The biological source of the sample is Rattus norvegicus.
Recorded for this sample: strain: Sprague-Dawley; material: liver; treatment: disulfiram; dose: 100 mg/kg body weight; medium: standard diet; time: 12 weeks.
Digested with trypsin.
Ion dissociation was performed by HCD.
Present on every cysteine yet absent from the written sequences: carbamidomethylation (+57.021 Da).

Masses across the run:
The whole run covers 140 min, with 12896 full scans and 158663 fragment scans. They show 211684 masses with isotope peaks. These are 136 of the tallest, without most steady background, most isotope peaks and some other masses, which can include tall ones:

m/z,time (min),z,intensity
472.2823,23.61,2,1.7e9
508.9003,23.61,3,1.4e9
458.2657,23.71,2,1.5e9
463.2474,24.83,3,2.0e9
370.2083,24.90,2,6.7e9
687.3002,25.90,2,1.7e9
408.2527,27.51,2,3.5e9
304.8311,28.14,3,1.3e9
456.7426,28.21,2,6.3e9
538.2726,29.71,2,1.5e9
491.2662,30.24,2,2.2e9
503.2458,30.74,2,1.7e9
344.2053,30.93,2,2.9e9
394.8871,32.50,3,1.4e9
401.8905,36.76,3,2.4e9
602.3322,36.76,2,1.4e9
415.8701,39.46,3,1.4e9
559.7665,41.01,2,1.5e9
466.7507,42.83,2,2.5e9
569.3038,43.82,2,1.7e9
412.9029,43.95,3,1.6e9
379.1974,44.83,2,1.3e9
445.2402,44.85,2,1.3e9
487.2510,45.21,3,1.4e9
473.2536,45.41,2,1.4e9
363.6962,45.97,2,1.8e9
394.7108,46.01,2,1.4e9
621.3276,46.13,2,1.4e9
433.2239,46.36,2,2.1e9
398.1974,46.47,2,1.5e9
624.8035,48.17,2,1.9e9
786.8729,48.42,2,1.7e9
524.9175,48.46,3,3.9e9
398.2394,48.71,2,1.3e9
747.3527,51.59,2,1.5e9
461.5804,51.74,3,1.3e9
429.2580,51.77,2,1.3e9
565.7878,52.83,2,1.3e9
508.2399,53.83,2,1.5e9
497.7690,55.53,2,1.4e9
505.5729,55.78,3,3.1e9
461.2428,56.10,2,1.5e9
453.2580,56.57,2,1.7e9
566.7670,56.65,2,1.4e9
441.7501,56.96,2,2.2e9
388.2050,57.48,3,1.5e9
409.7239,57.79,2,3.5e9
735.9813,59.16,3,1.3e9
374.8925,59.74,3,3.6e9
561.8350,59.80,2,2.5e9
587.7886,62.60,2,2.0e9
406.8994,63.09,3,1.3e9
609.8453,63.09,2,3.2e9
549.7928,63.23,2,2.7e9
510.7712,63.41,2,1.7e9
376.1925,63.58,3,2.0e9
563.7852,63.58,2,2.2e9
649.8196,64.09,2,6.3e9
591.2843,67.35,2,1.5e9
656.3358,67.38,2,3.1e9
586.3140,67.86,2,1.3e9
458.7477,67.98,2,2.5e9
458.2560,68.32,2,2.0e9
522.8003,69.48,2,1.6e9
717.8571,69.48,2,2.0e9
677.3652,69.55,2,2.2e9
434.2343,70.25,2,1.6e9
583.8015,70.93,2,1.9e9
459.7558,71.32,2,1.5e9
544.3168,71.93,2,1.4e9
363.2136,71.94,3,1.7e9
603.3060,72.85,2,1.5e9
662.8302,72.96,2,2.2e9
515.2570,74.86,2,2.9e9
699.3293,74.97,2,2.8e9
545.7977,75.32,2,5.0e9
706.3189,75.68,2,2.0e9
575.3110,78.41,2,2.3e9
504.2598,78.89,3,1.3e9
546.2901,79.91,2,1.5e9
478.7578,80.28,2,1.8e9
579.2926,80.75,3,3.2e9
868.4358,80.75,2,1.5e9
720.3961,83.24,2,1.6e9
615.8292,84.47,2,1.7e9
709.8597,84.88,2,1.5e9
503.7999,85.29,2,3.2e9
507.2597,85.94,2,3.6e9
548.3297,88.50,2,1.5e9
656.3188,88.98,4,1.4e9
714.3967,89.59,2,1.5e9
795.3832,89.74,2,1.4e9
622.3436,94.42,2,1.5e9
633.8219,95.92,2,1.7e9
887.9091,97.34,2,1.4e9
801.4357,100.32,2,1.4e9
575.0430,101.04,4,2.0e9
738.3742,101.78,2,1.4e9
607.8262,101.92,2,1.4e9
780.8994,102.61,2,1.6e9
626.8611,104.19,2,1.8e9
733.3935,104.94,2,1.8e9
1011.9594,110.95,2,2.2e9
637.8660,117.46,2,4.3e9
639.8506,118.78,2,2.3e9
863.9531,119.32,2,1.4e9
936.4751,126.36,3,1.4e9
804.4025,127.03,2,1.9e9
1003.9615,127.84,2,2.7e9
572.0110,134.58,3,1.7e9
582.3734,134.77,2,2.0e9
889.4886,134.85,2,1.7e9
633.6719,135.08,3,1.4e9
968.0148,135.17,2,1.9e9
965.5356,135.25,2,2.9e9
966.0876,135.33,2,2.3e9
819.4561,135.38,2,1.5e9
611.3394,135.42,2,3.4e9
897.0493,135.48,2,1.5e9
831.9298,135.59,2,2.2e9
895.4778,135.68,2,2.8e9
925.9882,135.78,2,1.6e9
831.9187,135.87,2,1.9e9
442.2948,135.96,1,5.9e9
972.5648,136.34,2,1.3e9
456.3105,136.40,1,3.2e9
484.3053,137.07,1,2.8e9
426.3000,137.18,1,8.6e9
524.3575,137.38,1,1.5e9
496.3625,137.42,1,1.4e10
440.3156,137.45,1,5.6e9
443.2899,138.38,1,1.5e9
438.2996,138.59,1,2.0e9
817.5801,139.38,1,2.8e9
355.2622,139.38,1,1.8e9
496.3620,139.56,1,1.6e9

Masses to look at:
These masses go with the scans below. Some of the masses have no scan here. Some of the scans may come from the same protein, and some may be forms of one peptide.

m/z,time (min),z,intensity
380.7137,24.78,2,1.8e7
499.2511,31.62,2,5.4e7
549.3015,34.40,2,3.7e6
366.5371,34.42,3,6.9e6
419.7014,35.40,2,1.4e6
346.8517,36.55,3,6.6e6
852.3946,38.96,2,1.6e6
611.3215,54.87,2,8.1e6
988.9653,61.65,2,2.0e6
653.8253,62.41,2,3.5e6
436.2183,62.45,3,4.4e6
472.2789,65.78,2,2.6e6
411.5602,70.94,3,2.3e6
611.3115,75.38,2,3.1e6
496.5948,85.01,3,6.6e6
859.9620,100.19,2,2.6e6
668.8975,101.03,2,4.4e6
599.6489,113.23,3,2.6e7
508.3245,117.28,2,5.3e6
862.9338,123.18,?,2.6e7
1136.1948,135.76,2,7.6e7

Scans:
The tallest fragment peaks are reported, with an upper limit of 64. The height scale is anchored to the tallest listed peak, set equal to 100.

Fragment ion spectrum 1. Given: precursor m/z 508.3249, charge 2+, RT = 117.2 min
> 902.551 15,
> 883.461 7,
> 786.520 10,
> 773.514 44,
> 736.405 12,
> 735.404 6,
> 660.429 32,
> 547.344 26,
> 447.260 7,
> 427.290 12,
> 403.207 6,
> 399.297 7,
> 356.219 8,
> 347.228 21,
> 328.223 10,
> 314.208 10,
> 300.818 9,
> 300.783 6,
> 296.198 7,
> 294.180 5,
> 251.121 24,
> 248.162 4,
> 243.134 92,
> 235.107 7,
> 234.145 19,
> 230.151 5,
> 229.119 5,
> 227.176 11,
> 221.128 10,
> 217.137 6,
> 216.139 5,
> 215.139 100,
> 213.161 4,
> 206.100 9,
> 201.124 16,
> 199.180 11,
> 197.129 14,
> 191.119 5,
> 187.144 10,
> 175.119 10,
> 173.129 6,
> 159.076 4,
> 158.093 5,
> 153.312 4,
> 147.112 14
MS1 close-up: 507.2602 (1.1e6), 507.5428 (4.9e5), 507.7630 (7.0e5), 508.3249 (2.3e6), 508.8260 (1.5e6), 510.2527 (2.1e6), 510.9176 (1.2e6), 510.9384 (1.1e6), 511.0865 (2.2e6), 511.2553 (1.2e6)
Putative peptide: LEILTVLSK (near certain)
From: Peroxisomal ATPase PEX1 (Pex1, D3ZZB2)
Marked peaks:
> 902.551 15 [y8],
> 883.461 7 [none],
> 786.520 10 [none],
> 773.514 44 [y7],
> 736.405 12 [none],
> 735.404 6 [none],
> 660.429 32 [y6],
> 547.344 26 [y5],
> 447.260 7 [none],
> 427.290 12 [internal ILTV],
> 403.207 6 [none],
> 399.297 7 [none],
> 356.219 8 [b3],
> 347.228 21 [y3],
> 328.223 10 [a3],
> 314.208 10 [internal LTV],
> 300.818 9 [none],
> 300.783 6 [none],
> 296.198 7 [internal LTV-H2O],
> 294.180 5 [none],
> 251.121 24 [none],
> 248.162 4 [none],
> 243.134 92 [b2],
> 235.107 7 [none],
> 234.145 19 [y2],
> 230.151 5 [none],
> 229.119 5 [none],
> 227.176 11 [internal IL],
> 221.128 10 [none],
> 217.137 6 [none],
> 216.139 5 [none],
> 215.139 100 [a2],
> 213.161 4 [internal VL],
> 206.100 9 [none],
> 201.124 16 [internal TV],
> 199.180 11 [internal IL-CO],
> 197.129 14 [none],
> 191.119 5 [none],
> 187.144 10 [none],
> 175.119 10 [none],
> 173.129 6 [internal TV-CO],
> 159.076 4 [none],
> 158.093 5 [none],
> 153.312 4 [none],
> 147.112 14 [y1]

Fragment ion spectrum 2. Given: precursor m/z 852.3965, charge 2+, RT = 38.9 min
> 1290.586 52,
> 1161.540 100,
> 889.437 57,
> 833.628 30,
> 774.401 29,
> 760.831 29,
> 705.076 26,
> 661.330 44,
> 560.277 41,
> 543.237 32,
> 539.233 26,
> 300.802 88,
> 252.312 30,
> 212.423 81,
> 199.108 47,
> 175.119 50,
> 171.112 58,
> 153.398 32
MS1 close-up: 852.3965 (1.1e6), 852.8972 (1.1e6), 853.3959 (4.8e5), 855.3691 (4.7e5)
Putative peptide: TPSQEGSQDLTQEQR (near certain)
From: Peroxisomal ATPase PEX1 (Pex1, D3ZZB2)
Marked peaks:
> 1290.586 52 [y11],
> 1161.540 100 [y10],
> 889.437 57 [y7],
> 833.628 30 [none],
> 774.401 29 [y6],
> 760.831 29 [none],
> 705.076 26 [none],
> 661.330 44 [y5],
> 560.277 41 [y4],
> 543.237 32 [b5],
> 539.233 26 [none],
> 300.802 88 [none],
> 252.312 30 [none],
> 212.423 81 [none],
> 199.108 47 [b2],
> 175.119 50 [y1],
> 171.112 58 [a2],
> 153.398 32 [none]

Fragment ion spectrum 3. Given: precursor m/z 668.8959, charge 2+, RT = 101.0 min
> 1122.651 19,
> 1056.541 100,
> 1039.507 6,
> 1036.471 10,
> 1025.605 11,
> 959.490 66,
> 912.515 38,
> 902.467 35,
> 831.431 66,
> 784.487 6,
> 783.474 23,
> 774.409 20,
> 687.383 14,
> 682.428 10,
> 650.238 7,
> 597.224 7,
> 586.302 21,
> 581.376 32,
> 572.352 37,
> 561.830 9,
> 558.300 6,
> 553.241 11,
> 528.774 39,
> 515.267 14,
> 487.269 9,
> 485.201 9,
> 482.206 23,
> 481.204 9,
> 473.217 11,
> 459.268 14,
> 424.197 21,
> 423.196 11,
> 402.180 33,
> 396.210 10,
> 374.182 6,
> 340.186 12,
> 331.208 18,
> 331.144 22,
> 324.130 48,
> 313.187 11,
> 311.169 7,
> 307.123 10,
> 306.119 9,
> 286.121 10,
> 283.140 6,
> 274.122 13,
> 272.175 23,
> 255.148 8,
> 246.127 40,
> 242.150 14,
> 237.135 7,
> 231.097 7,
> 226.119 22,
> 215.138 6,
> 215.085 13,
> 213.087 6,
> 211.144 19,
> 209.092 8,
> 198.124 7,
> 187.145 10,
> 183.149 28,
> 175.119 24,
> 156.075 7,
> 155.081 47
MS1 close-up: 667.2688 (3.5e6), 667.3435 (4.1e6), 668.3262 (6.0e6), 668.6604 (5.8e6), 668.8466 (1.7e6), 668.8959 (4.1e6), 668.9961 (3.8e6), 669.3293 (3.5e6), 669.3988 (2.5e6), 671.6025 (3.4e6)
Putative peptide: ITPLETTPVIPR (near certain)
From: Peroxisomal ATPase PEX1 (Pex1, D3ZZB2)
Marked peaks:
> 1122.651 19 [y10],
> 1056.541 100 [none],
> 1039.507 6 [none],
> 1036.471 10 [none],
> 1025.605 11 [y9],
> 959.490 66 [none],
> 912.515 38 [y8],
> 902.467 35 [none],
> 831.431 66 [none],
> 784.487 6 [none],
> 783.474 23 [y7],
> 774.409 20 [none],
> 687.383 14 [none],
> 682.428 10 [y6],
> 650.238 7 [none],
> 597.224 7 [none],
> 586.302 21 [none],
> 581.376 32 [y5],
> 572.352 37 [none],
> 561.830 9 [y10 2+],
> 558.300 6 [none],
> 553.241 11 [none],
> 528.774 39 [none],
> 515.267 14 [none],
> 487.269 9 [none],
> 485.201 9 [none],
> 482.206 23 [none],
> 481.204 9 [none],
> 473.217 11 [none],
> 459.268 14 [none],
> 424.197 21 [none],
> 423.196 11 [none],
> 402.180 33 [none],
> 396.210 10 [none],
> 374.182 6 [none],
> 340.186 12 [none],
> 331.208 18 [none],
> 331.144 22 [none],
> 324.130 48 [none],
> 313.187 11 [none],
> 311.169 7 [none],
> 307.123 10 [none],
> 306.119 9 [none],
> 286.121 10 [none],
> 283.140 6 [none],
> 274.122 13 [none],
> 272.175 23 [y2],
> 255.148 8 [y2-NH3],
> 246.127 40 [none],
> 242.150 14 [none],
> 237.135 7 [none],
> 231.097 7 [none],
> 226.119 22 [none],
> 215.138 6 [b2],
> 215.085 13 [none],
> 213.087 6 [none],
> 211.144 19 [none],
> 209.092 8 [none],
> 198.124 7 [none],
> 187.145 10 [a2],
> 183.149 28 [none],
> 175.119 24 [y1],
> 156.075 7 [none],
> 155.081 47 [none]

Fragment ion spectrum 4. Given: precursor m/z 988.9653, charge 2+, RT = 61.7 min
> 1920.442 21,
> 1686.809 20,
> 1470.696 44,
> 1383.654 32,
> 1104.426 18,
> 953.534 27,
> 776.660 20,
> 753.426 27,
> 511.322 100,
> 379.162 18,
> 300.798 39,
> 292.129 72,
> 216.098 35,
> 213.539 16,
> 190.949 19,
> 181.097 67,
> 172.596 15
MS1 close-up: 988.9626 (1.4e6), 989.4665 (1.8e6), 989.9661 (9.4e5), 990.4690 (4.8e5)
Putative peptide: YQSQSGEDESLNQPGPIK (very likely)
From: Peroxisomal ATPase PEX1 (Pex1, D3ZZB2)
Marked peaks:
> 1920.442 21 [none],
> 1686.809 20 [none],
> 1470.696 44 [y14],
> 1383.654 32 [y13],
> 1104.426 18 [none],
> 953.534 27 [y9],
> 776.660 20 [none],
> 753.426 27 [y7],
> 511.322 100 [y5],
> 379.162 18 [b3],
> 300.798 39 [none],
> 292.129 72 [b2],
> 216.098 35 [internal QS],
> 213.539 16 [none],
> 190.949 19 [none],
> 181.097 67 [none],
> 172.596 15 [none]

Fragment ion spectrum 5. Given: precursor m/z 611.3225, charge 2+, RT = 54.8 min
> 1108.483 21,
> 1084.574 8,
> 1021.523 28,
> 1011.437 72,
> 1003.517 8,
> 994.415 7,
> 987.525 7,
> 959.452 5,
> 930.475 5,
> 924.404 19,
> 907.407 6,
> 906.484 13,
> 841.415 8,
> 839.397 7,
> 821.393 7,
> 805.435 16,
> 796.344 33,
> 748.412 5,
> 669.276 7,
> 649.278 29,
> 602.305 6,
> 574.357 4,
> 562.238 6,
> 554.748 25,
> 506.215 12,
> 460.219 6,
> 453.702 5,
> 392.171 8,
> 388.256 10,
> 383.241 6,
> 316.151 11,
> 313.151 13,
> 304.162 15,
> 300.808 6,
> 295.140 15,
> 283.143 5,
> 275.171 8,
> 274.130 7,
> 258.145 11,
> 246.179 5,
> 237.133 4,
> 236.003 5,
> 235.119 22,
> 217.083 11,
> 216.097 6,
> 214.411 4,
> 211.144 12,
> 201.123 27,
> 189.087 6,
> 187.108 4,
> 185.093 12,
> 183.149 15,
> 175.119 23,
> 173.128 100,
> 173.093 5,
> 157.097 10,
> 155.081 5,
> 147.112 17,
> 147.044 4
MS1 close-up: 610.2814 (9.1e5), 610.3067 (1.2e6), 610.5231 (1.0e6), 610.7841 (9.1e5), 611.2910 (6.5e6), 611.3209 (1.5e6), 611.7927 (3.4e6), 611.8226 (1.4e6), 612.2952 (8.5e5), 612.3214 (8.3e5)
Putative peptide: SLDTGSSSVLQK (near certain)
From: Swi5-dependent recombination DNA repair protein 1 homolog (Sfr1, Q6TXG9)
Marked peaks:
> 1108.483 21 [none],
> 1084.574 8 [none],
> 1021.523 28 [y10],
> 1011.437 72 [none],
> 1003.517 8 [y10-H2O],
> 994.415 7 [none],
> 987.525 7 [none],
> 959.452 5 [none],
> 930.475 5 [none],
> 924.404 19 [none],
> 907.407 6 [none],
> 906.484 13 [y9],
> 841.415 8 [none],
> 839.397 7 [none],
> 821.393 7 [none],
> 805.435 16 [y8],
> 796.344 33 [none],
> 748.412 5 [y7],
> 669.276 7 [none],
> 649.278 29 [none],
> 602.305 6 [p-H2O 2+],
> 574.357 4 [y5],
> 562.238 6 [none],
> 554.748 25 [none],
> 506.215 12 [none],
> 460.219 6 [none],
> 453.702 5 [none],
> 392.171 8 [none],
> 388.256 10 [y3],
> 383.241 6 [none],
> 316.151 11 [b3],
> 313.151 13 [none],
> 304.162 15 [none],
> 300.808 6 [none],
> 295.140 15 [none],
> 283.143 5 [none],
> 275.171 8 [y2],
> 274.130 7 [none],
> 258.145 11 [y2-NH3],
> 246.179 5 [none],
> 237.133 4 [none],
> 236.003 5 [none],
> 235.119 22 [none],
> 217.083 11 [none],
> 216.097 6 [none],
> 214.411 4 [none],
> 211.144 12 [none],
> 201.123 27 [b2],
> 189.087 6 [none],
> 187.108 4 [none],
> 185.093 12 [none],
> 183.149 15 [none],
> 175.119 23 [none],
> 173.128 100 [a2],
> 173.093 5 [none],
> 157.097 10 [none],
> 155.081 5 [none],
> 147.112 17 [y1],
> 147.044 4 [none]
Probable co-eluting peptide: IPSQFSEEER [z=2] - y1 (175.12), b2 (211.14), y2 (304.16), y5 (649.28), y6 (796.34), y7 (924.40), y8 (1011.44), y9 (1108.48)

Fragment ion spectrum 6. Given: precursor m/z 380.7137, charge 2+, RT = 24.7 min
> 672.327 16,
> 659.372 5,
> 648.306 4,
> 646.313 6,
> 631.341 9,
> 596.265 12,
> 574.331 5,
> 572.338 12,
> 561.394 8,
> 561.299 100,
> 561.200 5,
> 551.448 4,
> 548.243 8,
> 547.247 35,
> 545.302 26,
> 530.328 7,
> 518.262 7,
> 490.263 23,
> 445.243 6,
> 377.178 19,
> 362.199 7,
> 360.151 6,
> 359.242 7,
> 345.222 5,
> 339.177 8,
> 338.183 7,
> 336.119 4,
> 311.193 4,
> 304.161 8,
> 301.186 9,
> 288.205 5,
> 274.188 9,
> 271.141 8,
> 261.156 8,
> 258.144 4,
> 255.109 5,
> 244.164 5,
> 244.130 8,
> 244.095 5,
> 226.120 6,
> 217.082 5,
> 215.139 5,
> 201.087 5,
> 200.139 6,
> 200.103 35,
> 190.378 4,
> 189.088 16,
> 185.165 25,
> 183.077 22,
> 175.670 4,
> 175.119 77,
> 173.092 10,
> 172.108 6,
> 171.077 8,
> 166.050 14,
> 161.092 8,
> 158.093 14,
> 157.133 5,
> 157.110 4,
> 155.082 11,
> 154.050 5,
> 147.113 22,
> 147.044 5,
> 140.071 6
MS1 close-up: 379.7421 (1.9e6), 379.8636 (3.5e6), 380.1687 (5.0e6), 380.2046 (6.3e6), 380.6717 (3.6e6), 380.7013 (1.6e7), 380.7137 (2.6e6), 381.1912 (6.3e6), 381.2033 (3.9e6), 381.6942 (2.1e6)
Putative peptide: TSATVGPK (likely)
From: Histone H2A (H2ax, A0ABK0LP96), if the peptide is right
Marked peaks:
> 672.327 16 [none],
> 659.372 5 [y7],
> 648.306 4 [none],
> 646.313 6 [none],
> 631.341 9 [none],
> 596.265 12 [none],
> 574.331 5 [none],
> 572.338 12 [y6],
> 561.394 8 [none],
> 561.299 100 [none],
> 561.200 5 [none],
> 551.448 4 [none],
> 548.243 8 [none],
> 547.247 35 [none],
> 545.302 26 [none],
> 530.328 7 [none],
> 518.262 7 [none],
> 490.263 23 [none],
> 445.243 6 [none],
> 377.178 19 [none],
> 362.199 7 [none],
> 360.151 6 [none],
> 359.242 7 [none],
> 345.222 5 [none],
> 339.177 8 [none],
> 338.183 7 [none],
> 336.119 4 [none],
> 311.193 4 [none],
> 304.161 8 [none],
> 301.186 9 [y3],
> 288.205 5 [none],
> 274.188 9 [none],
> 271.141 8 [none],
> 261.156 8 [none],
> 258.144 4 [none],
> 255.109 5 [none],
> 244.164 5 [y2],
> 244.130 8 [none],
> 244.095 5 [none],
> 226.120 6 [none],
> 217.082 5 [none],
> 215.139 5 [none],
> 201.087 5 [none],
> 200.139 6 [none],
> 200.103 35 [none],
> 190.378 4 [none],
> 189.088 16 [b2],
> 185.165 25 [none],
> 183.077 22 [none],
> 175.670 4 [none],
> 175.119 77 [none],
> 173.092 10 [none],
> 172.108 6 [none],
> 171.077 8 [b2-H2O],
> 166.050 14 [none],
> 161.092 8 [a2],
> 158.093 14 [none],
> 157.133 5 [none],
> 157.110 4 [none],
> 155.082 11 [none],
> 154.050 5 [none],
> 147.113 22 [y1],
> 147.044 5 [none],
> 140.071 6 [none]

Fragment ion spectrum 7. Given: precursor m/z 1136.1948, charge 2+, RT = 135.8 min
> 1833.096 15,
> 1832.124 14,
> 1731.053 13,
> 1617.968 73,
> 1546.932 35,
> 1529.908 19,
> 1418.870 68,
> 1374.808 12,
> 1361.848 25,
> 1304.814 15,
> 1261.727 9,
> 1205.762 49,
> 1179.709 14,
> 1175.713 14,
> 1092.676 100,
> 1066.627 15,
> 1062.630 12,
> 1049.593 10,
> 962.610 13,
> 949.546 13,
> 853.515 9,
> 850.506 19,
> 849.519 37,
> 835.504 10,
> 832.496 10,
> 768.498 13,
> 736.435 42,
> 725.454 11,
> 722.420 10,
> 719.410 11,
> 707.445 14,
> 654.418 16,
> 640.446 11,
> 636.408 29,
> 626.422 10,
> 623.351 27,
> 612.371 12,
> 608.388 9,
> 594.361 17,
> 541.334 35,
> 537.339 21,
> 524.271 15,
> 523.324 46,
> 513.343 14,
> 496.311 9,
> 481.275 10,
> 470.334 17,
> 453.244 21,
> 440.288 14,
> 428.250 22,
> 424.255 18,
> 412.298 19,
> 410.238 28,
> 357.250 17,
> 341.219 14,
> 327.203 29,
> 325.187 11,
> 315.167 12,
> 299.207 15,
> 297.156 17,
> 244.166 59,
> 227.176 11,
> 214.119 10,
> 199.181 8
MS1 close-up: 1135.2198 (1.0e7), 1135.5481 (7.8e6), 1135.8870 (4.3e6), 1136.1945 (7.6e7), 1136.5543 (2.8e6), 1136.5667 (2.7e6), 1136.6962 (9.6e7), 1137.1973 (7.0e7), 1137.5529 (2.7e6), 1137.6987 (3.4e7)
Putative peptide: LLGGVTIAQGGVLPNIQAVLLPK (near certain)
From: Histone H2A (H2ax, A0ABK0LP96)
Marked peaks:
> 1833.096 15 [none],
> 1832.124 14 [none],
> 1731.053 13 [y17],
> 1617.968 73 [y16],
> 1546.932 35 [y15],
> 1529.908 19 [y15-NH3],
> 1418.870 68 [y14],
> 1374.808 12 [none],
> 1361.848 25 [y13],
> 1304.814 15 [none],
> 1261.727 9 [none],
> 1205.762 49 [y11],
> 1179.709 14 [b13],
> 1175.713 14 [none],
> 1092.676 100 [y10],
> 1066.627 15 [b12],
> 1062.630 12 [none],
> 1049.593 10 [b12-NH3],
> 962.610 13 [none],
> 949.546 13 [b11-H2O],
> 853.515 9 [b9],
> 850.506 19 [none],
> 849.519 37 [none],
> 835.504 10 [b9-H2O],
> 832.496 10 [none],
> 768.498 13 [y7],
> 736.435 42 [none],
> 725.454 11 [b8],
> 722.420 10 [none],
> 719.410 11 [none],
> 707.445 14 [b8-H2O],
> 654.418 16 [b7],
> 640.446 11 [y6],
> 636.408 29 [b7-H2O],
> 626.422 10 [a7],
> 623.351 27 [internal PNIQAV],
> 612.371 12 [none],
> 608.388 9 [none],
> 594.361 17 [none],
> 541.334 35 [b6],
> 537.339 21 [none],
> 524.271 15 [none],
> 523.324 46 [b6-H2O],
> 513.343 14 [a6],
> 496.311 9 [none],
> 481.275 10 [none],
> 470.334 17 [y4],
> 453.244 21 [internal PNIQ],
> 440.288 14 [b5],
> 428.250 22 [none],
> 424.255 18 [internal VLPN],
> 412.298 19 [none],
> 410.238 28 [none],
> 357.250 17 [y3],
> 341.219 14 [b4],
> 327.203 29 [internal LGGV],
> 325.187 11 [internal LPN],
> 315.167 12 [internal GGVT],
> 299.207 15 [none],
> 297.156 17 [none],
> 244.166 59 [y2],
> 227.176 11 [b2],
> 214.119 10 [internal GGV],
> 199.181 8 [a2]

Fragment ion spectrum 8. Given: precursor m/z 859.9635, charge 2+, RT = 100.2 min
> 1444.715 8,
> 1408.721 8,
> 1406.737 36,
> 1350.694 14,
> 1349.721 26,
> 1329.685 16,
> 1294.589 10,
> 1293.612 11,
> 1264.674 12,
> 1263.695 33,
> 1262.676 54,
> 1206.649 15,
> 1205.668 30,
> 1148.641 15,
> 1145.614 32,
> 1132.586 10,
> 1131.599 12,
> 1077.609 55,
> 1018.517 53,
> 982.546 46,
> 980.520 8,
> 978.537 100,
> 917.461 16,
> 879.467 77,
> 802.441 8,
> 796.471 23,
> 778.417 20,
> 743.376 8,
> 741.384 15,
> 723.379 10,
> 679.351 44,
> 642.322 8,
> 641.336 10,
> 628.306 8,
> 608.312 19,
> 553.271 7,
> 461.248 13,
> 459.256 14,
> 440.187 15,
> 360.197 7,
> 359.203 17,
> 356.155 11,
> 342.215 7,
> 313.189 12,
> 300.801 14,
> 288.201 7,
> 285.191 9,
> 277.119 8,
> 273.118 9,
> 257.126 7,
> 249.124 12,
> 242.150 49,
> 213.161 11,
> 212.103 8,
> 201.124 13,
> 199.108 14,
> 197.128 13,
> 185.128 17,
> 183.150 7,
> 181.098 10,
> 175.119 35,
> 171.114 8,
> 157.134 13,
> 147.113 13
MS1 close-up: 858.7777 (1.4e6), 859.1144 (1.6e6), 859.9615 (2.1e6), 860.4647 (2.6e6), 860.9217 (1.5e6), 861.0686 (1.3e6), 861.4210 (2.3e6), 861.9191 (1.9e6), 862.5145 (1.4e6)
Putative peptide: LAGAGSGGAVVTVAFTNAR (near certain)
From: Peroxisomal ATPase PEX1 (Pex1, D3ZZB2)
Marked peaks:
> 1444.715 8 [none],
> 1408.721 8 [none],
> 1406.737 36 [y15],
> 1350.694 14 [none],
> 1349.721 26 [y14],
> 1329.685 16 [none],
> 1294.589 10 [none],
> 1293.612 11 [none],
> 1264.674 12 [none],
> 1263.695 33 [none],
> 1262.676 54 [y13],
> 1206.649 15 [none],
> 1205.668 30 [y12],
> 1148.641 15 [y11],
> 1145.614 32 [none],
> 1132.586 10 [none],
> 1131.599 12 [y11-NH3],
> 1077.609 55 [y10],
> 1018.517 53 [none],
> 982.546 46 [none],
> 980.520 8 [none],
> 978.537 100 [y9],
> 917.461 16 [none],
> 879.467 77 [y8],
> 802.441 8 [none],
> 796.471 23 [none],
> 778.417 20 [y7],
> 743.376 8 [none],
> 741.384 15 [b10],
> 723.379 10 [b10-H2O],
> 679.351 44 [y6],
> 642.322 8 [b9],
> 641.336 10 [none],
> 628.306 8 [none],
> 608.312 19 [y5],
> 553.271 7 [b8-H2O],
> 461.248 13 [y4],
> 459.256 14 [none],
> 440.187 15 [none],
> 360.197 7 [y3],
> 359.203 17 [none],
> 356.155 11 [none],
> 342.215 7 [none],
> 313.189 12 [b4],
> 300.801 14 [none],
> 288.201 7 [none],
> 285.191 9 [a4],
> 277.119 8 [none],
> 273.118 9 [internal GAGS],
> 257.126 7 [internal AGAG],
> 249.124 12 [internal FT],
> 242.150 49 [b3],
> 213.161 11 [none],
> 212.103 8 [none],
> 201.124 13 [internal VT],
> 199.108 14 [none],
> 197.128 13 [none],
> 185.128 17 [b2],
> 183.150 7 [none],
> 181.098 10 [none],
> 175.119 35 [y1],
> 171.114 8 [internal AV],
> 157.134 13 [a2],
> 147.113 13 [none]

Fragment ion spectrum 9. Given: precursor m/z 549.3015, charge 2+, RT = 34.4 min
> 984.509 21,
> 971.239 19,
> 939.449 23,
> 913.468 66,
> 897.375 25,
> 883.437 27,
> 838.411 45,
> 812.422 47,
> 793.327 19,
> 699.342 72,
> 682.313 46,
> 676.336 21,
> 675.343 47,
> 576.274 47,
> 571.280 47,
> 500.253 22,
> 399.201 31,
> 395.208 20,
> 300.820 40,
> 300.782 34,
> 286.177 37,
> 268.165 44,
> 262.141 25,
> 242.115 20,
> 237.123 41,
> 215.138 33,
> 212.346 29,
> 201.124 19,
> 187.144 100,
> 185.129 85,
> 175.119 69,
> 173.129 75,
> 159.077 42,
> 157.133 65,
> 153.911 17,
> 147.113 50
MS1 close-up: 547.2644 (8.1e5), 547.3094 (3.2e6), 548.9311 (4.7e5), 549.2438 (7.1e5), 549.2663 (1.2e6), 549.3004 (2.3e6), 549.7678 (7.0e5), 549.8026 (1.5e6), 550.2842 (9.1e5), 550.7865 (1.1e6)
Putative peptide: LATLQATHDK (near certain)
From: Optineurin (Optn, Q8R5M4)
Marked peaks:
> 984.509 21 [y9],
> 971.239 19 [none],
> 939.449 23 [none],
> 913.468 66 [y8],
> 897.375 25 [none],
> 883.437 27 [none],
> 838.411 45 [none],
> 812.422 47 [y7],
> 793.327 19 [none],
> 699.342 72 [y6],
> 682.313 46 [y6-NH3],
> 676.336 21 [none],
> 675.343 47 [none],
> 576.274 47 [none],
> 571.280 47 [y5],
> 500.253 22 [y4],
> 399.201 31 [y3],
> 395.208 20 [none],
> 300.820 40 [none],
> 300.782 34 [none],
> 286.177 37 [b3],
> 268.165 44 [b3-H2O],
> 262.141 25 [y2],
> 242.115 20 [none],
> 237.123 41 [none],
> 215.138 33 [internal TL],
> 212.346 29 [none],
> 201.124 19 [none],
> 187.144 100 [internal TL-CO],
> 185.129 85 [b2],
> 175.119 69 [none],
> 173.129 75 [none],
> 159.077 42 [none],
> 157.133 65 [a2],
> 153.911 17 [none],
> 147.113 50 [y1]
Probable co-eluting peptide: SATYVNTEGR [z=2] - b2 (159.08), y1 (175.12), y5 (576.27), y6 (675.34), y7 (838.41), y8 (939.45)

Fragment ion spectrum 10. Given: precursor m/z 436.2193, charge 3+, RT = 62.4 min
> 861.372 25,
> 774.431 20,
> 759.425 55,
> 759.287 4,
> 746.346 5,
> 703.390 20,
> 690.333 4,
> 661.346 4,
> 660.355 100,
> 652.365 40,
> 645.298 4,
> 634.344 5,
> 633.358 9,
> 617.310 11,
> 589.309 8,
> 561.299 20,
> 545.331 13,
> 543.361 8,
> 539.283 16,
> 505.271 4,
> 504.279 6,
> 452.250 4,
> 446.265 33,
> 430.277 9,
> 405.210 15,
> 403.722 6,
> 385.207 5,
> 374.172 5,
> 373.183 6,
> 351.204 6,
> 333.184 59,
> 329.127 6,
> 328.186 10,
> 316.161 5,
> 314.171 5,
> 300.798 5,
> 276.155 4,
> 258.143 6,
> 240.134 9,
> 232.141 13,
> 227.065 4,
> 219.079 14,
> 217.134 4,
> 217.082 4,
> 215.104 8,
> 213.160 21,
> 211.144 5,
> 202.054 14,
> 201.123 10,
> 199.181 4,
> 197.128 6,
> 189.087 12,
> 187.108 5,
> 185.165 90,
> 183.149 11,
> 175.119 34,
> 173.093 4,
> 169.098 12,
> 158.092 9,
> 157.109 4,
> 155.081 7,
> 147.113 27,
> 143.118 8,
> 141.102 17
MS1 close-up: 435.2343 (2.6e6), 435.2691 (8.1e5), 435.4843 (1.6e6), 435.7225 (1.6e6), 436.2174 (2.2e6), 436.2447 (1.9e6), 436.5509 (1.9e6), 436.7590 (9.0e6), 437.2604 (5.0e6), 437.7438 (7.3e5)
Putative peptide: SERPFEDITGR (near certain)
From: Optineurin (Optn, Q8R5M4)
Marked peaks:
> 861.372 25 [b7],
> 774.431 20 [none],
> 759.425 55 [none],
> 759.287 4 [none],
> 746.346 5 [b6],
> 703.390 20 [none],
> 690.333 4 [y6],
> 661.346 4 [none],
> 660.355 100 [none],
> 652.365 40 [none],
> 645.298 4 [none],
> 634.344 5 [none],
> 633.358 9 [none],
> 617.310 11 [b5],
> 589.309 8 [a5],
> 561.299 20 [y5],
> 545.331 13 [none],
> 543.361 8 [none],
> 539.283 16 [none],
> 505.271 4 [none],
> 504.279 6 [none],
> 452.250 4 [none],
> 446.265 33 [y4],
> 430.277 9 [none],
> 405.210 15 [none],
> 403.722 6 [none],
> 385.207 5 [none],
> 374.172 5 [internal PFE],
> 373.183 6 [b3],
> 351.204 6 [none],
> 333.184 59 [y3],
> 329.127 6 [none],
> 328.186 10 [none],
> 316.161 5 [y3-NH3],
> 314.171 5 [none],
> 300.798 5 [none],
> 276.155 4 [none],
> 258.143 6 [none],
> 240.134 9 [none],
> 232.141 13 [y2],
> 227.065 4 [none],
> 219.079 14 [none],
> 217.134 4 [none],
> 217.082 4 [b2],
> 215.104 8 [none],
> 213.160 21 [none],
> 211.144 5 [none],
> 202.054 14 [none],
> 201.123 10 [none],
> 199.181 4 [none],
> 197.128 6 [none],
> 189.087 12 [a2],
> 187.108 5 [none],
> 185.165 90 [none],
> 183.149 11 [none],
> 175.119 34 [y1],
> 173.093 4 [none],
> 169.098 12 [none],
> 158.092 9 [y1-NH3],
> 157.109 4 [y1-H2O],
> 155.081 7 [none],
> 147.113 27 [none],
> 143.118 8 [none],
> 141.102 17 [none]
Probable co-eluting peptide: IVDVIGEK [z=2] - y1 (147.11), b2 (213.16), y2 (276.16), b3 (328.19), y5 (545.33), y6 (660.36), y7 (759.43)

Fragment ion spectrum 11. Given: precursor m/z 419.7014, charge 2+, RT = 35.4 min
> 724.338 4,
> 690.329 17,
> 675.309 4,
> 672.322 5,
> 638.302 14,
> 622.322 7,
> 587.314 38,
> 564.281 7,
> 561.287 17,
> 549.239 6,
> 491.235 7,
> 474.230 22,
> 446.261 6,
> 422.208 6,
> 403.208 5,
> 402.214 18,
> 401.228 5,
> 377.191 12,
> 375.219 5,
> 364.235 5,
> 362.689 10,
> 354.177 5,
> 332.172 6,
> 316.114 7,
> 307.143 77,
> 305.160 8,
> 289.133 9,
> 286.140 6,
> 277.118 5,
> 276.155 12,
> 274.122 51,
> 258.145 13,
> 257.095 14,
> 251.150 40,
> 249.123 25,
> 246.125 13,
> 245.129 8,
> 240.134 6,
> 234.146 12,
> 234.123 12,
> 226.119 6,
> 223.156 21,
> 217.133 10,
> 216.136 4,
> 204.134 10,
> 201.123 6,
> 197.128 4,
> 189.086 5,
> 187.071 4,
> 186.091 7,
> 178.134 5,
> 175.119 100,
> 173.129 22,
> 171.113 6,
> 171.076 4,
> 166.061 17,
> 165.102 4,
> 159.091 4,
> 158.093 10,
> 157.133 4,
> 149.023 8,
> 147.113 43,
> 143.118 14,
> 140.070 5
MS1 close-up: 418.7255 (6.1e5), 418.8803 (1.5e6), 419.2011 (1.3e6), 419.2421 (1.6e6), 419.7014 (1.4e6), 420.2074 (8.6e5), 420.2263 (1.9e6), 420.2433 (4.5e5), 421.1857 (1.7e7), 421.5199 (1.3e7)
Putative peptide: FEDAVEK isolated at M+1 (very likely)
From: Coatomer subunit alpha (Copa, G3V6T1)
Marked peaks:
> 724.338 4 [none],
> 690.329 17 [y6],
> 675.309 4 [none],
> 672.322 5 [y6-H2O],
> 638.302 14 [none],
> 622.322 7 [none],
> 587.314 38 [none],
> 564.281 7 [none],
> 561.287 17 [y5],
> 549.239 6 [none],
> 491.235 7 [none],
> 474.230 22 [none],
> 446.261 6 [y4],
> 422.208 6 [none],
> 403.208 5 [none],
> 402.214 18 [none],
> 401.228 5 [none],
> 377.191 12 [none],
> 375.219 5 [y3],
> 364.235 5 [none],
> 362.689 10 [none],
> 354.177 5 [none],
> 332.172 6 [none],
> 316.114 7 [none],
> 307.143 77 [none],
> 305.160 8 [none],
> 289.133 9 [none],
> 286.140 6 [none],
> 277.118 5 [b2],
> 276.155 12 [y2],
> 274.122 51 [none],
> 258.145 13 [y2-H2O],
> 257.095 14 [none],
> 251.150 40 [none],
> 249.123 25 [a2],
> 246.125 13 [none],
> 245.129 8 [none],
> 240.134 6 [none],
> 234.146 12 [none],
> 234.123 12 [none],
> 226.119 6 [none],
> 223.156 21 [none],
> 217.133 10 [none],
> 216.136 4 [none],
> 204.134 10 [none],
> 201.123 6 [none],
> 197.128 4 [none],
> 189.086 5 [none],
> 187.071 4 [none],
> 186.091 7 [none],
> 178.134 5 [none],
> 175.119 100 [none],
> 173.129 22 [none],
> 171.113 6 [none],
> 171.076 4 [none],
> 166.061 17 [none],
> 165.102 4 [none],
> 159.091 4 [none],
> 158.093 10 [none],
> 157.133 4 [none],
> 149.023 8 [none],
> 147.113 43 [y1],
> 143.118 14 [none],
> 140.070 5 [none]

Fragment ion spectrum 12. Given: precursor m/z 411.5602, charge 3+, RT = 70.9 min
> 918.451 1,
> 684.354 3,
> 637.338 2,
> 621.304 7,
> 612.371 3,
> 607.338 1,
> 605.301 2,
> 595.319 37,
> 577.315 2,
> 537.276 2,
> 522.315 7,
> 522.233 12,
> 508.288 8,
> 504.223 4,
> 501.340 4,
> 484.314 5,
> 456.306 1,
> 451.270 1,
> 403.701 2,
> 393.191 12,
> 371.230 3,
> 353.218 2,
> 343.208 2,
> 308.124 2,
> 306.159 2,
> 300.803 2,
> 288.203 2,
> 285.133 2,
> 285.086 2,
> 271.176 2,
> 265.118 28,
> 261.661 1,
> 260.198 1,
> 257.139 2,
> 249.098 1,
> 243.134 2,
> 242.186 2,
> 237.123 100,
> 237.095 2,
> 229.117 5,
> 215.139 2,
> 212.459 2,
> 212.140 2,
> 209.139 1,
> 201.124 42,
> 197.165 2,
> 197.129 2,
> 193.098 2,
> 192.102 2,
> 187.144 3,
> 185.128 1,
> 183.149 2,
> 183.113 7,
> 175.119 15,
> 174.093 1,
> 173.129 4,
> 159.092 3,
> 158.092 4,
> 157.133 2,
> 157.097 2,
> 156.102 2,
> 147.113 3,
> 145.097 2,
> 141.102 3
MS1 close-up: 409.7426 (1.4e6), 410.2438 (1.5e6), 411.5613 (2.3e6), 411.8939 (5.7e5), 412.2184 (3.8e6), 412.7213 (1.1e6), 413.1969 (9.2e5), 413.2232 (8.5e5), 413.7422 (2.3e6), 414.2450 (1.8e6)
Putative peptide: KLELQVESMR (near certain)
From: Optineurin (Optn, Q8R5M4)
Marked peaks:
> 918.451 1 [none],
> 684.354 3 [none],
> 637.338 2 [none],
> 621.304 7 [y5],
> 612.371 3 [b5],
> 607.338 1 [none],
> 605.301 2 [none],
> 595.319 37 [none],
> 577.315 2 [none],
> 537.276 2 [none],
> 522.315 7 [none],
> 522.233 12 [y4],
> 508.288 8 [none],
> 504.223 4 [y4-H2O],
> 501.340 4 [none],
> 484.314 5 [b4],
> 456.306 1 [none],
> 451.270 1 [none],
> 403.701 2 [none],
> 393.191 12 [y3],
> 371.230 3 [b3],
> 353.218 2 [b3-H2O],
> 343.208 2 [none],
> 308.124 2 [none],
> 306.159 2 [y2],
> 300.803 2 [none],
> 288.203 2 [none],
> 285.133 2 [none],
> 285.086 2 [none],
> 271.176 2 [none],
> 265.118 28 [none],
> 261.661 1 [none],
> 260.198 1 [none],
> 257.139 2 [none],
> 249.098 1 [none],
> 243.134 2 [none],
> 242.186 2 [b2],
> 237.123 100 [none],
> 237.095 2 [none],
> 229.117 5 [none],
> 215.139 2 [none],
> 212.459 2 [none],
> 212.140 2 [none],
> 209.139 1 [none],
> 201.124 42 [none],
> 197.165 2 [none],
> 197.129 2 [none],
> 193.098 2 [none],
> 192.102 2 [none],
> 187.144 3 [none],
> 185.128 1 [none],
> 183.149 2 [none],
> 183.113 7 [none],
> 175.119 15 [y1],
> 174.093 1 [none],
> 173.129 4 [none],
> 159.092 3 [none],
> 158.092 4 [y1-NH3],
> 157.133 2 [none],
> 157.097 2 [none],
> 156.102 2 [none],
> 147.113 3 [none],
> 145.097 2 [none],
> 141.102 3 [none]

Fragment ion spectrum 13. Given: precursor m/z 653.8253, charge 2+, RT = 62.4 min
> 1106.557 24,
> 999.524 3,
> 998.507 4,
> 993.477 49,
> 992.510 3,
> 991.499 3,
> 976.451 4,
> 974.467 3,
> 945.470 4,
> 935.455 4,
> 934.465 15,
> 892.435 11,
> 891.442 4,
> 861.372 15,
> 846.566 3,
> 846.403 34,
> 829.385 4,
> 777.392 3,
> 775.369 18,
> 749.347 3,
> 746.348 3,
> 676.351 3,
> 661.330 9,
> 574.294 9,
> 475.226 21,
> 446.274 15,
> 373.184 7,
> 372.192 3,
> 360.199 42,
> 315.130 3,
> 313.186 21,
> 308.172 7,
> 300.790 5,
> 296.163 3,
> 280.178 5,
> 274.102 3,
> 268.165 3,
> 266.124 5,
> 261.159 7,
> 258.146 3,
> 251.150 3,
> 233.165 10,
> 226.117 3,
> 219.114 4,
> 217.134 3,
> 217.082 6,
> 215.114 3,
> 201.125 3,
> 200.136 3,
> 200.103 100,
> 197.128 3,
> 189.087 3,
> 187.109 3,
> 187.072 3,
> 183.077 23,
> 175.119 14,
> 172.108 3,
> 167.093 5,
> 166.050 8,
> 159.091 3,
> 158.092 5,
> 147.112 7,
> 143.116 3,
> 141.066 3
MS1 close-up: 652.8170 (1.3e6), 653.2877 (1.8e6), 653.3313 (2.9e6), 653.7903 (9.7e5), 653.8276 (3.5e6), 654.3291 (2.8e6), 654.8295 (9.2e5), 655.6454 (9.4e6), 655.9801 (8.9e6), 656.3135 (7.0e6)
Same neutral mass as scan 10, in a different charge state and at about the same time. Recurring here: that scan's b2, b3, b6, b7, y1 and y4.
Putative peptide: SERPFEDITGR (very likely)
From: Optineurin (Optn, Q8R5M4)
Marked peaks:
> 1106.557 24 [none],
> 999.524 3 [none],
> 998.507 4 [none],
> 993.477 49 [none],
> 992.510 3 [none],
> 991.499 3 [none],
> 976.451 4 [none],
> 974.467 3 [b8],
> 945.470 4 [none],
> 935.455 4 [none],
> 934.465 15 [y8],
> 892.435 11 [none],
> 891.442 4 [none],
> 861.372 15 [b7],
> 846.566 3 [none],
> 846.403 34 [none],
> 829.385 4 [none],
> 777.392 3 [none],
> 775.369 18 [none],
> 749.347 3 [none],
> 746.348 3 [b6],
> 676.351 3 [none],
> 661.330 9 [none],
> 574.294 9 [none],
> 475.226 21 [none],
> 446.274 15 [y4],
> 373.184 7 [b3],
> 372.192 3 [none],
> 360.199 42 [none],
> 315.130 3 [none],
> 313.186 21 [none],
> 308.172 7 [none],
> 300.790 5 [none],
> 296.163 3 [none],
> 280.178 5 [none],
> 274.102 3 [none],
> 268.165 3 [none],
> 266.124 5 [none],
> 261.159 7 [none],
> 258.146 3 [none],
> 251.150 3 [none],
> 233.165 10 [none],
> 226.117 3 [none],
> 219.114 4 [none],
> 217.134 3 [none],
> 217.082 6 [b2],
> 215.114 3 [y2-NH3],
> 201.125 3 [none],
> 200.136 3 [none],
> 200.103 100 [none],
> 197.128 3 [none],
> 189.087 3 [a2],
> 187.109 3 [none],
> 187.072 3 [none],
> 183.077 23 [none],
> 175.119 14 [y1],
> 172.108 3 [none],
> 167.093 5 [none],
> 166.050 8 [none],
> 159.091 3 [none],
> 158.092 5 [y1-NH3],
> 147.112 7 [none],
> 143.116 3 [none],
> 141.066 3 [none]

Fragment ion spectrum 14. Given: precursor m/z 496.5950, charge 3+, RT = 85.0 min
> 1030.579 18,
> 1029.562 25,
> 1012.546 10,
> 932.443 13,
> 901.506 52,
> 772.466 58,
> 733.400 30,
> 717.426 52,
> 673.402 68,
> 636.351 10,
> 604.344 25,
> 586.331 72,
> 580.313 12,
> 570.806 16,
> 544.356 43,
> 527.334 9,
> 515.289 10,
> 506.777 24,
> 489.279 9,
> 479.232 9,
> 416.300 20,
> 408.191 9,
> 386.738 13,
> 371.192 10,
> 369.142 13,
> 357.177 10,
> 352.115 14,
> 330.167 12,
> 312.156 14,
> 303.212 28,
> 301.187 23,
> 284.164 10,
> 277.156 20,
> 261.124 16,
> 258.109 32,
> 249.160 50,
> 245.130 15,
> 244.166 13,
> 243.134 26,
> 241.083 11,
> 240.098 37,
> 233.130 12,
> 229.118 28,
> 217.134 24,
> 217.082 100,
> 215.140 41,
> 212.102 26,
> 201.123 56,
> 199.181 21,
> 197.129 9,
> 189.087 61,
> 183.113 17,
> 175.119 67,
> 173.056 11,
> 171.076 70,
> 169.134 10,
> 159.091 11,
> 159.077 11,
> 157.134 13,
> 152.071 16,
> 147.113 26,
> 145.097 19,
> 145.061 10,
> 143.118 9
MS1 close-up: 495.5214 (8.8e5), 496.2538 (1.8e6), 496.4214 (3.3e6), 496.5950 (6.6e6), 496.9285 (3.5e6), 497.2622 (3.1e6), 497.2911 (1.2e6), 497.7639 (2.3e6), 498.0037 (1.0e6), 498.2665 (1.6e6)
Putative peptide: TDLEQEVEQLKR (near certain)
From: Optineurin (Optn, Q8R5M4)
Marked peaks:
> 1030.579 18 [none],
> 1029.562 25 [y8],
> 1012.546 10 [y8-NH3],
> 932.443 13 [none],
> 901.506 52 [y7],
> 772.466 58 [y6],
> 733.400 30 [none],
> 717.426 52 [none],
> 673.402 68 [y5],
> 636.351 10 [y10 2+],
> 604.344 25 [none],
> 586.331 72 [none],
> 580.313 12 [none],
> 570.806 16 [y9-H2O 2+],
> 544.356 43 [y4],
> 527.334 9 [y4-NH3],
> 515.289 10 [y8 2+],
> 506.777 24 [y8-NH3 2+],
> 489.279 9 [none],
> 479.232 9 [none],
> 416.300 20 [y3],
> 408.191 9 [none],
> 386.738 13 [y6 2+],
> 371.192 10 [internal LEQ],
> 369.142 13 [none],
> 357.177 10 [internal QEV],
> 352.115 14 [none],
> 330.167 12 [b3],
> 312.156 14 [b3-H2O],
> 303.212 28 [y2],
> 301.187 23 [none],
> 284.164 10 [none],
> 277.156 20 [none],
> 261.124 16 [none],
> 258.109 32 [none],
> 249.160 50 [none],
> 245.130 15 [none],
> 244.166 13 [none],
> 243.134 26 [none],
> 241.083 11 [none],
> 240.098 37 [none],
> 233.130 12 [none],
> 229.118 28 [none],
> 217.134 24 [none],
> 217.082 100 [b2],
> 215.140 41 [none],
> 212.102 26 [none],
> 201.123 56 [none],
> 199.181 21 [none],
> 197.129 9 [none],
> 189.087 61 [a2],
> 183.113 17 [none],
> 175.119 67 [y1],
> 173.056 11 [none],
> 171.076 70 [none],
> 169.134 10 [none],
> 159.091 11 [none],
> 159.077 11 [none],
> 157.134 13 [none],
> 152.071 16 [none],
> 147.113 26 [none],
> 145.097 19 [none],
> 145.061 10 [none],
> 143.118 9 [none]

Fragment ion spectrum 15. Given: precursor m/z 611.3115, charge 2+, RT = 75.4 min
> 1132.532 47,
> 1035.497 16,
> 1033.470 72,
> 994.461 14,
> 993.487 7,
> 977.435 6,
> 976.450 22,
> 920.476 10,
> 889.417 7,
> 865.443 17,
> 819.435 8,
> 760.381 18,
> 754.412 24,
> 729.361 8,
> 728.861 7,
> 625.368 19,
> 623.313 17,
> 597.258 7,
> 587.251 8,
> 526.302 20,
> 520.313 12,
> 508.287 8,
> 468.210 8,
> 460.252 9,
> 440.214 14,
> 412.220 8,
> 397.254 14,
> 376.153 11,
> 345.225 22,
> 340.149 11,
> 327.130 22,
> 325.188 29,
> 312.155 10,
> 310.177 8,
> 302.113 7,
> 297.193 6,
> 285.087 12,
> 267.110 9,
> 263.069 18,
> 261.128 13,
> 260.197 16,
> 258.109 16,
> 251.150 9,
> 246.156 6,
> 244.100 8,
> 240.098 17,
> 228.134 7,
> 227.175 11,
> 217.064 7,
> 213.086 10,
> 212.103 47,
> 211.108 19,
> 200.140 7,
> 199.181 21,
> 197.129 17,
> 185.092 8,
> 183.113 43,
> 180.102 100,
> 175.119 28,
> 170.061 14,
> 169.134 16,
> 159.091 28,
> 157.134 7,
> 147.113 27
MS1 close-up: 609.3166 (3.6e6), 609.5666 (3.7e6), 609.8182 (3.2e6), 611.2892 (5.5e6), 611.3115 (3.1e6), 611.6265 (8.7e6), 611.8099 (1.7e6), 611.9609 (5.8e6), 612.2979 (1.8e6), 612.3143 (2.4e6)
Putative peptide: [Gln->pyro-Glu]-QVEQEVEHLK (near certain)
From: Optineurin (Optn, Q8R5M4)
Marked peaks:
> 1132.532 47 [none],
> 1035.497 16 [none],
> 1033.470 72 [none],
> 994.461 14 [none],
> 993.487 7 [none],
> 977.435 6 [none],
> 976.450 22 [none],
> 920.476 10 [none],
> 889.417 7 [none],
> 865.443 17 [y7-NH3],
> 819.435 8 [none],
> 760.381 18 [none],
> 754.412 24 [y6],
> 729.361 8 [none],
> 728.861 7 [none],
> 625.368 19 [y5],
> 623.313 17 [none],
> 597.258 7 [b5],
> 587.251 8 [none],
> 526.302 20 [y4],
> 520.313 12 [none],
> 508.287 8 [y4-H2O],
> 468.210 8 [b4],
> 460.252 9 [none],
> 440.214 14 [a4],
> 412.220 8 [none],
> 397.254 14 [y3],
> 376.153 11 [none],
> 345.225 22 [none],
> 340.149 11 [b3],
> 327.130 22 [none],
> 325.188 29 [none],
> 312.155 10 [a3],
> 310.177 8 [none],
> 302.113 7 [none],
> 297.193 6 [none],
> 285.087 12 [none],
> 267.110 9 [none],
> 263.069 18 [none],
> 261.128 13 [none],
> 260.197 16 [y2],
> 258.109 16 [none],
> 251.150 9 [none],
> 246.156 6 [none],
> 244.100 8 [none],
> 240.098 17 [none],
> 228.134 7 [none],
> 227.175 11 [none],
> 217.064 7 [none],
> 213.086 10 [none],
> 212.103 47 [none],
> 211.108 19 [b2],
> 200.140 7 [none],
> 199.181 21 [none],
> 197.129 17 [none],
> 185.092 8 [none],
> 183.113 43 [a2],
> 180.102 100 [none],
> 175.119 28 [none],
> 170.061 14 [none],
> 169.134 16 [none],
> 159.091 28 [none],
> 157.134 7 [none],
> 147.113 27 [y1]
Probable co-eluting peptide: IM[Oxidation]DPNIVGSEHYDVAR [z=3] - y1 (175.12), y2 (246.16), b2 (261.13), y3 (345.23), b3 (376.15), y4 (460.25), b5 (587.25), y5 (623.31), y7 (889.42), y8 (976.45), y9 (1033.47)

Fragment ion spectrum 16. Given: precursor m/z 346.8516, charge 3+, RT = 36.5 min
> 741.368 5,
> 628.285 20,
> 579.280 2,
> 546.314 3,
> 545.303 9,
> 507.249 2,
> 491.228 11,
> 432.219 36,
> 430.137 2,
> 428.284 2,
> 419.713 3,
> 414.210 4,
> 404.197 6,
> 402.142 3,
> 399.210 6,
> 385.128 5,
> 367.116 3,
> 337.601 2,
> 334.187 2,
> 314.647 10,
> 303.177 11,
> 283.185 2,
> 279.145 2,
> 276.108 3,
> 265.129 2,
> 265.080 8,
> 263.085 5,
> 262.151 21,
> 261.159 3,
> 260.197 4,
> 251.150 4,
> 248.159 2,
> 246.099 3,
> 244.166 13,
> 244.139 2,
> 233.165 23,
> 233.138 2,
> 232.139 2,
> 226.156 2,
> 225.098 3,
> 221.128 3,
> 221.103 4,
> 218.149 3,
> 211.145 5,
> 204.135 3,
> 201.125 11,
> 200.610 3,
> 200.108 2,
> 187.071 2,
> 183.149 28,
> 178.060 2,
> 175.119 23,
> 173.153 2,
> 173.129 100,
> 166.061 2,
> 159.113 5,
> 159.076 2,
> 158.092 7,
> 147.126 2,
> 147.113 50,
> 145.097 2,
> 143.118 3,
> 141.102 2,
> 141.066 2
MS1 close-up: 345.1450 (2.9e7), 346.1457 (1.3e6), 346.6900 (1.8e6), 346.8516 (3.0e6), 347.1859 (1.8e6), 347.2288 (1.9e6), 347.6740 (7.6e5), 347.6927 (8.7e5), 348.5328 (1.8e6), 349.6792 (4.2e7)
Putative peptide: SIPIHSCPK (near certain)
From: Optineurin (Optn, Q8R5M4)
Marked peaks:
> 741.368 5 [y6],
> 628.285 20 [y5],
> 579.280 2 [none],
> 546.314 3 [none],
> 545.303 9 [none],
> 507.249 2 [none],
> 491.228 11 [y4],
> 432.219 36 [none],
> 430.137 2 [none],
> 428.284 2 [none],
> 419.713 3 [y7 2+],
> 414.210 4 [none],
> 404.197 6 [y3],
> 402.142 3 [none],
> 399.210 6 [none],
> 385.128 5 [internal HSC],
> 367.116 3 [internal HSC-H2O],
> 337.601 2 [none],
> 334.187 2 [none],
> 314.647 10 [y5 2+],
> 303.177 11 [none],
> 283.185 2 [none],
> 279.145 2 [none],
> 276.108 3 [none],
> 265.129 2 [none],
> 265.080 8 [none],
> 263.085 5 [none],
> 262.151 21 [none],
> 261.159 3 [none],
> 260.197 4 [none],
> 251.150 4 [internal IH],
> 248.159 2 [none],
> 246.099 3 [none],
> 244.166 13 [y2],
> 244.139 2 [none],
> 233.165 23 [none],
> 233.138 2 [none],
> 232.139 2 [none],
> 226.156 2 [y2-H2O],
> 225.098 3 [internal HS],
> 221.128 3 [none],
> 221.103 4 [none],
> 218.149 3 [none],
> 211.145 5 [internal IP],
> 204.135 3 [none],
> 201.125 11 [b2],
> 200.610 3 [none],
> 200.108 2 [none],
> 187.071 2 [none],
> 183.149 28 [internal IP-CO],
> 178.060 2 [none],
> 175.119 23 [none],
> 173.153 2 [none],
> 173.129 100 [a2],
> 166.061 2 [none],
> 159.113 5 [none],
> 159.076 2 [none],
> 158.092 7 [none],
> 147.126 2 [none],
> 147.113 50 [y1],
> 145.097 2 [none],
> 143.118 3 [none],
> 141.102 2 [none],
> 141.066 2 [none]

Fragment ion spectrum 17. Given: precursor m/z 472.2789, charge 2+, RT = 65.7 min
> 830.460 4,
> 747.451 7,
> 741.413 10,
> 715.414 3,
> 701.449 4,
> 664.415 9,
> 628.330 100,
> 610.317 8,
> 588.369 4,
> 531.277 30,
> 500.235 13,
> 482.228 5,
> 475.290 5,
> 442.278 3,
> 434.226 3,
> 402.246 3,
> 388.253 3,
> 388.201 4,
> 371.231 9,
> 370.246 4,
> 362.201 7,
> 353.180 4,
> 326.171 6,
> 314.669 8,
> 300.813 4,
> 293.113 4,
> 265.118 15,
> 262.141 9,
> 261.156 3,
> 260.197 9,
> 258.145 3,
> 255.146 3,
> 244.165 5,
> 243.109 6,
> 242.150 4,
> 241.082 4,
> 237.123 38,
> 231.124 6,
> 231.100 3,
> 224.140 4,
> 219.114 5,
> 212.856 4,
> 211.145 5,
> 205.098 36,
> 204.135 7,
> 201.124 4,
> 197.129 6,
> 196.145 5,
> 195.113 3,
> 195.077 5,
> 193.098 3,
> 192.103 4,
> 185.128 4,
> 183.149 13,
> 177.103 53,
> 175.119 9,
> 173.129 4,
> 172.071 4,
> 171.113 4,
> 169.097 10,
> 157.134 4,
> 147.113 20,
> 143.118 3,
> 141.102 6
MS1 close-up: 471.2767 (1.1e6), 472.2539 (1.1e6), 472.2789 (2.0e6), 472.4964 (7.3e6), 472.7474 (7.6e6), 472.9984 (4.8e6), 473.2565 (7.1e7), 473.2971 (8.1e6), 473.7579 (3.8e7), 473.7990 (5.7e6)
Putative peptide: NGALLITGGK (very likely)
From: Peroxisomal ATPase PEX1 (Pex1, D3ZZB2)
Marked peaks:
> 830.460 4 [none],
> 747.451 7 [none],
> 741.413 10 [none],
> 715.414 3 [none],
> 701.449 4 [y7],
> 664.415 9 [none],
> 628.330 100 [none],
> 610.317 8 [none],
> 588.369 4 [y6],
> 531.277 30 [none],
> 500.235 13 [none],
> 482.228 5 [none],
> 475.290 5 [y5],
> 442.278 3 [none],
> 434.226 3 [none],
> 402.246 3 [none],
> 388.253 3 [none],
> 388.201 4 [none],
> 371.231 9 [none],
> 370.246 4 [none],
> 362.201 7 [y4],
> 353.180 4 [none],
> 326.171 6 [none],
> 314.669 8 [none],
> 300.813 4 [none],
> 293.113 4 [none],
> 265.118 15 [none],
> 262.141 9 [none],
> 261.156 3 [y3],
> 260.197 9 [none],
> 258.145 3 [none],
> 255.146 3 [none],
> 244.165 5 [none],
> 243.109 6 [b3],
> 242.150 4 [none],
> 241.082 4 [none],
> 237.123 38 [none],
> 231.124 6 [none],
> 231.100 3 [none],
> 224.140 4 [none],
> 219.114 5 [none],
> 212.856 4 [none],
> 211.145 5 [none],
> 205.098 36 [none],
> 204.135 7 [y2],
> 201.124 4 [none],
> 197.129 6 [none],
> 196.145 5 [none],
> 195.113 3 [none],
> 195.077 5 [none],
> 193.098 3 [none],
> 192.103 4 [none],
> 185.128 4 [none],
> 183.149 13 [none],
> 177.103 53 [none],
> 175.119 9 [none],
> 173.129 4 [none],
> 172.071 4 [b2],
> 171.113 4 [none],
> 169.097 10 [none],
> 157.134 4 [none],
> 147.113 20 [y1],
> 143.118 3 [none],
> 141.102 6 [none]
Probable co-eluting peptide: GFLPPASEK [z=2] - b2 (205.10), y4 (434.23), y5 (531.28), y6 (628.33), y7 (741.41)

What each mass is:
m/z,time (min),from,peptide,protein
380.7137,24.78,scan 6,TSATVGPK (uncertain),"H2ax, if the peptide is right"
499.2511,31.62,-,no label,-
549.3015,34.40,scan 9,LATLQATHDK,Optn
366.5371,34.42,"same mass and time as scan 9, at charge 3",LATLQATHDK,Optn
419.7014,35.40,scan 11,FEDAVEK isolated at M+1,Copa
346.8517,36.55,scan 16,SIPIHSCPK,Optn
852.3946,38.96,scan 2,TPSQEGSQDLTQEQR,Pex1
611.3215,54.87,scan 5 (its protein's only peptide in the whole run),SLDTGSSSVLQK,Sfr1 (rests on one peptide)
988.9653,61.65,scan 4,YQSQSGEDESLNQPGPIK,Pex1
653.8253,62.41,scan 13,SERPFEDITGR,Optn
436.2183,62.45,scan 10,SERPFEDITGR,Optn
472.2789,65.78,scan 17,NGALLITGGK,Pex1
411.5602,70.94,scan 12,KLELQVESMR,Optn
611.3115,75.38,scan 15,[Gln->pyro-Glu]-QVEQEVEHLK,Optn
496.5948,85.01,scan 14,TDLEQEVEQLKR,Optn
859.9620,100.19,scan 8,LAGAGSGGAVVTVAFTNAR,Pex1
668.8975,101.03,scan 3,ITPLETTPVIPR,Pex1
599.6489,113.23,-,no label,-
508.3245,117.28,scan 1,LEILTVLSK,Pex1
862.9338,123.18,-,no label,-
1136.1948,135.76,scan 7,LLGGVTIAQGGVLPNIQAVLLPK,H2ax

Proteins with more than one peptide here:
- Scans 1, 2, 3, 4, 8 and 17: 6 peptides of Peroxisomal ATPase PEX1 (Pex1, D3ZZB2). These scans cover residues 7-25, 431-442, 592-601, 1014-1022, 1179-1193 and 1207-1224 of its 1292 residues.
- Scans 9, 10, 12, 13, 14, 15 and 16: 6 peptides of Optineurin (Optn, Q8R5M4). These scans cover residues 118-128, 134-155, 364-373, 390-399 and 557-565 of its 585 residues.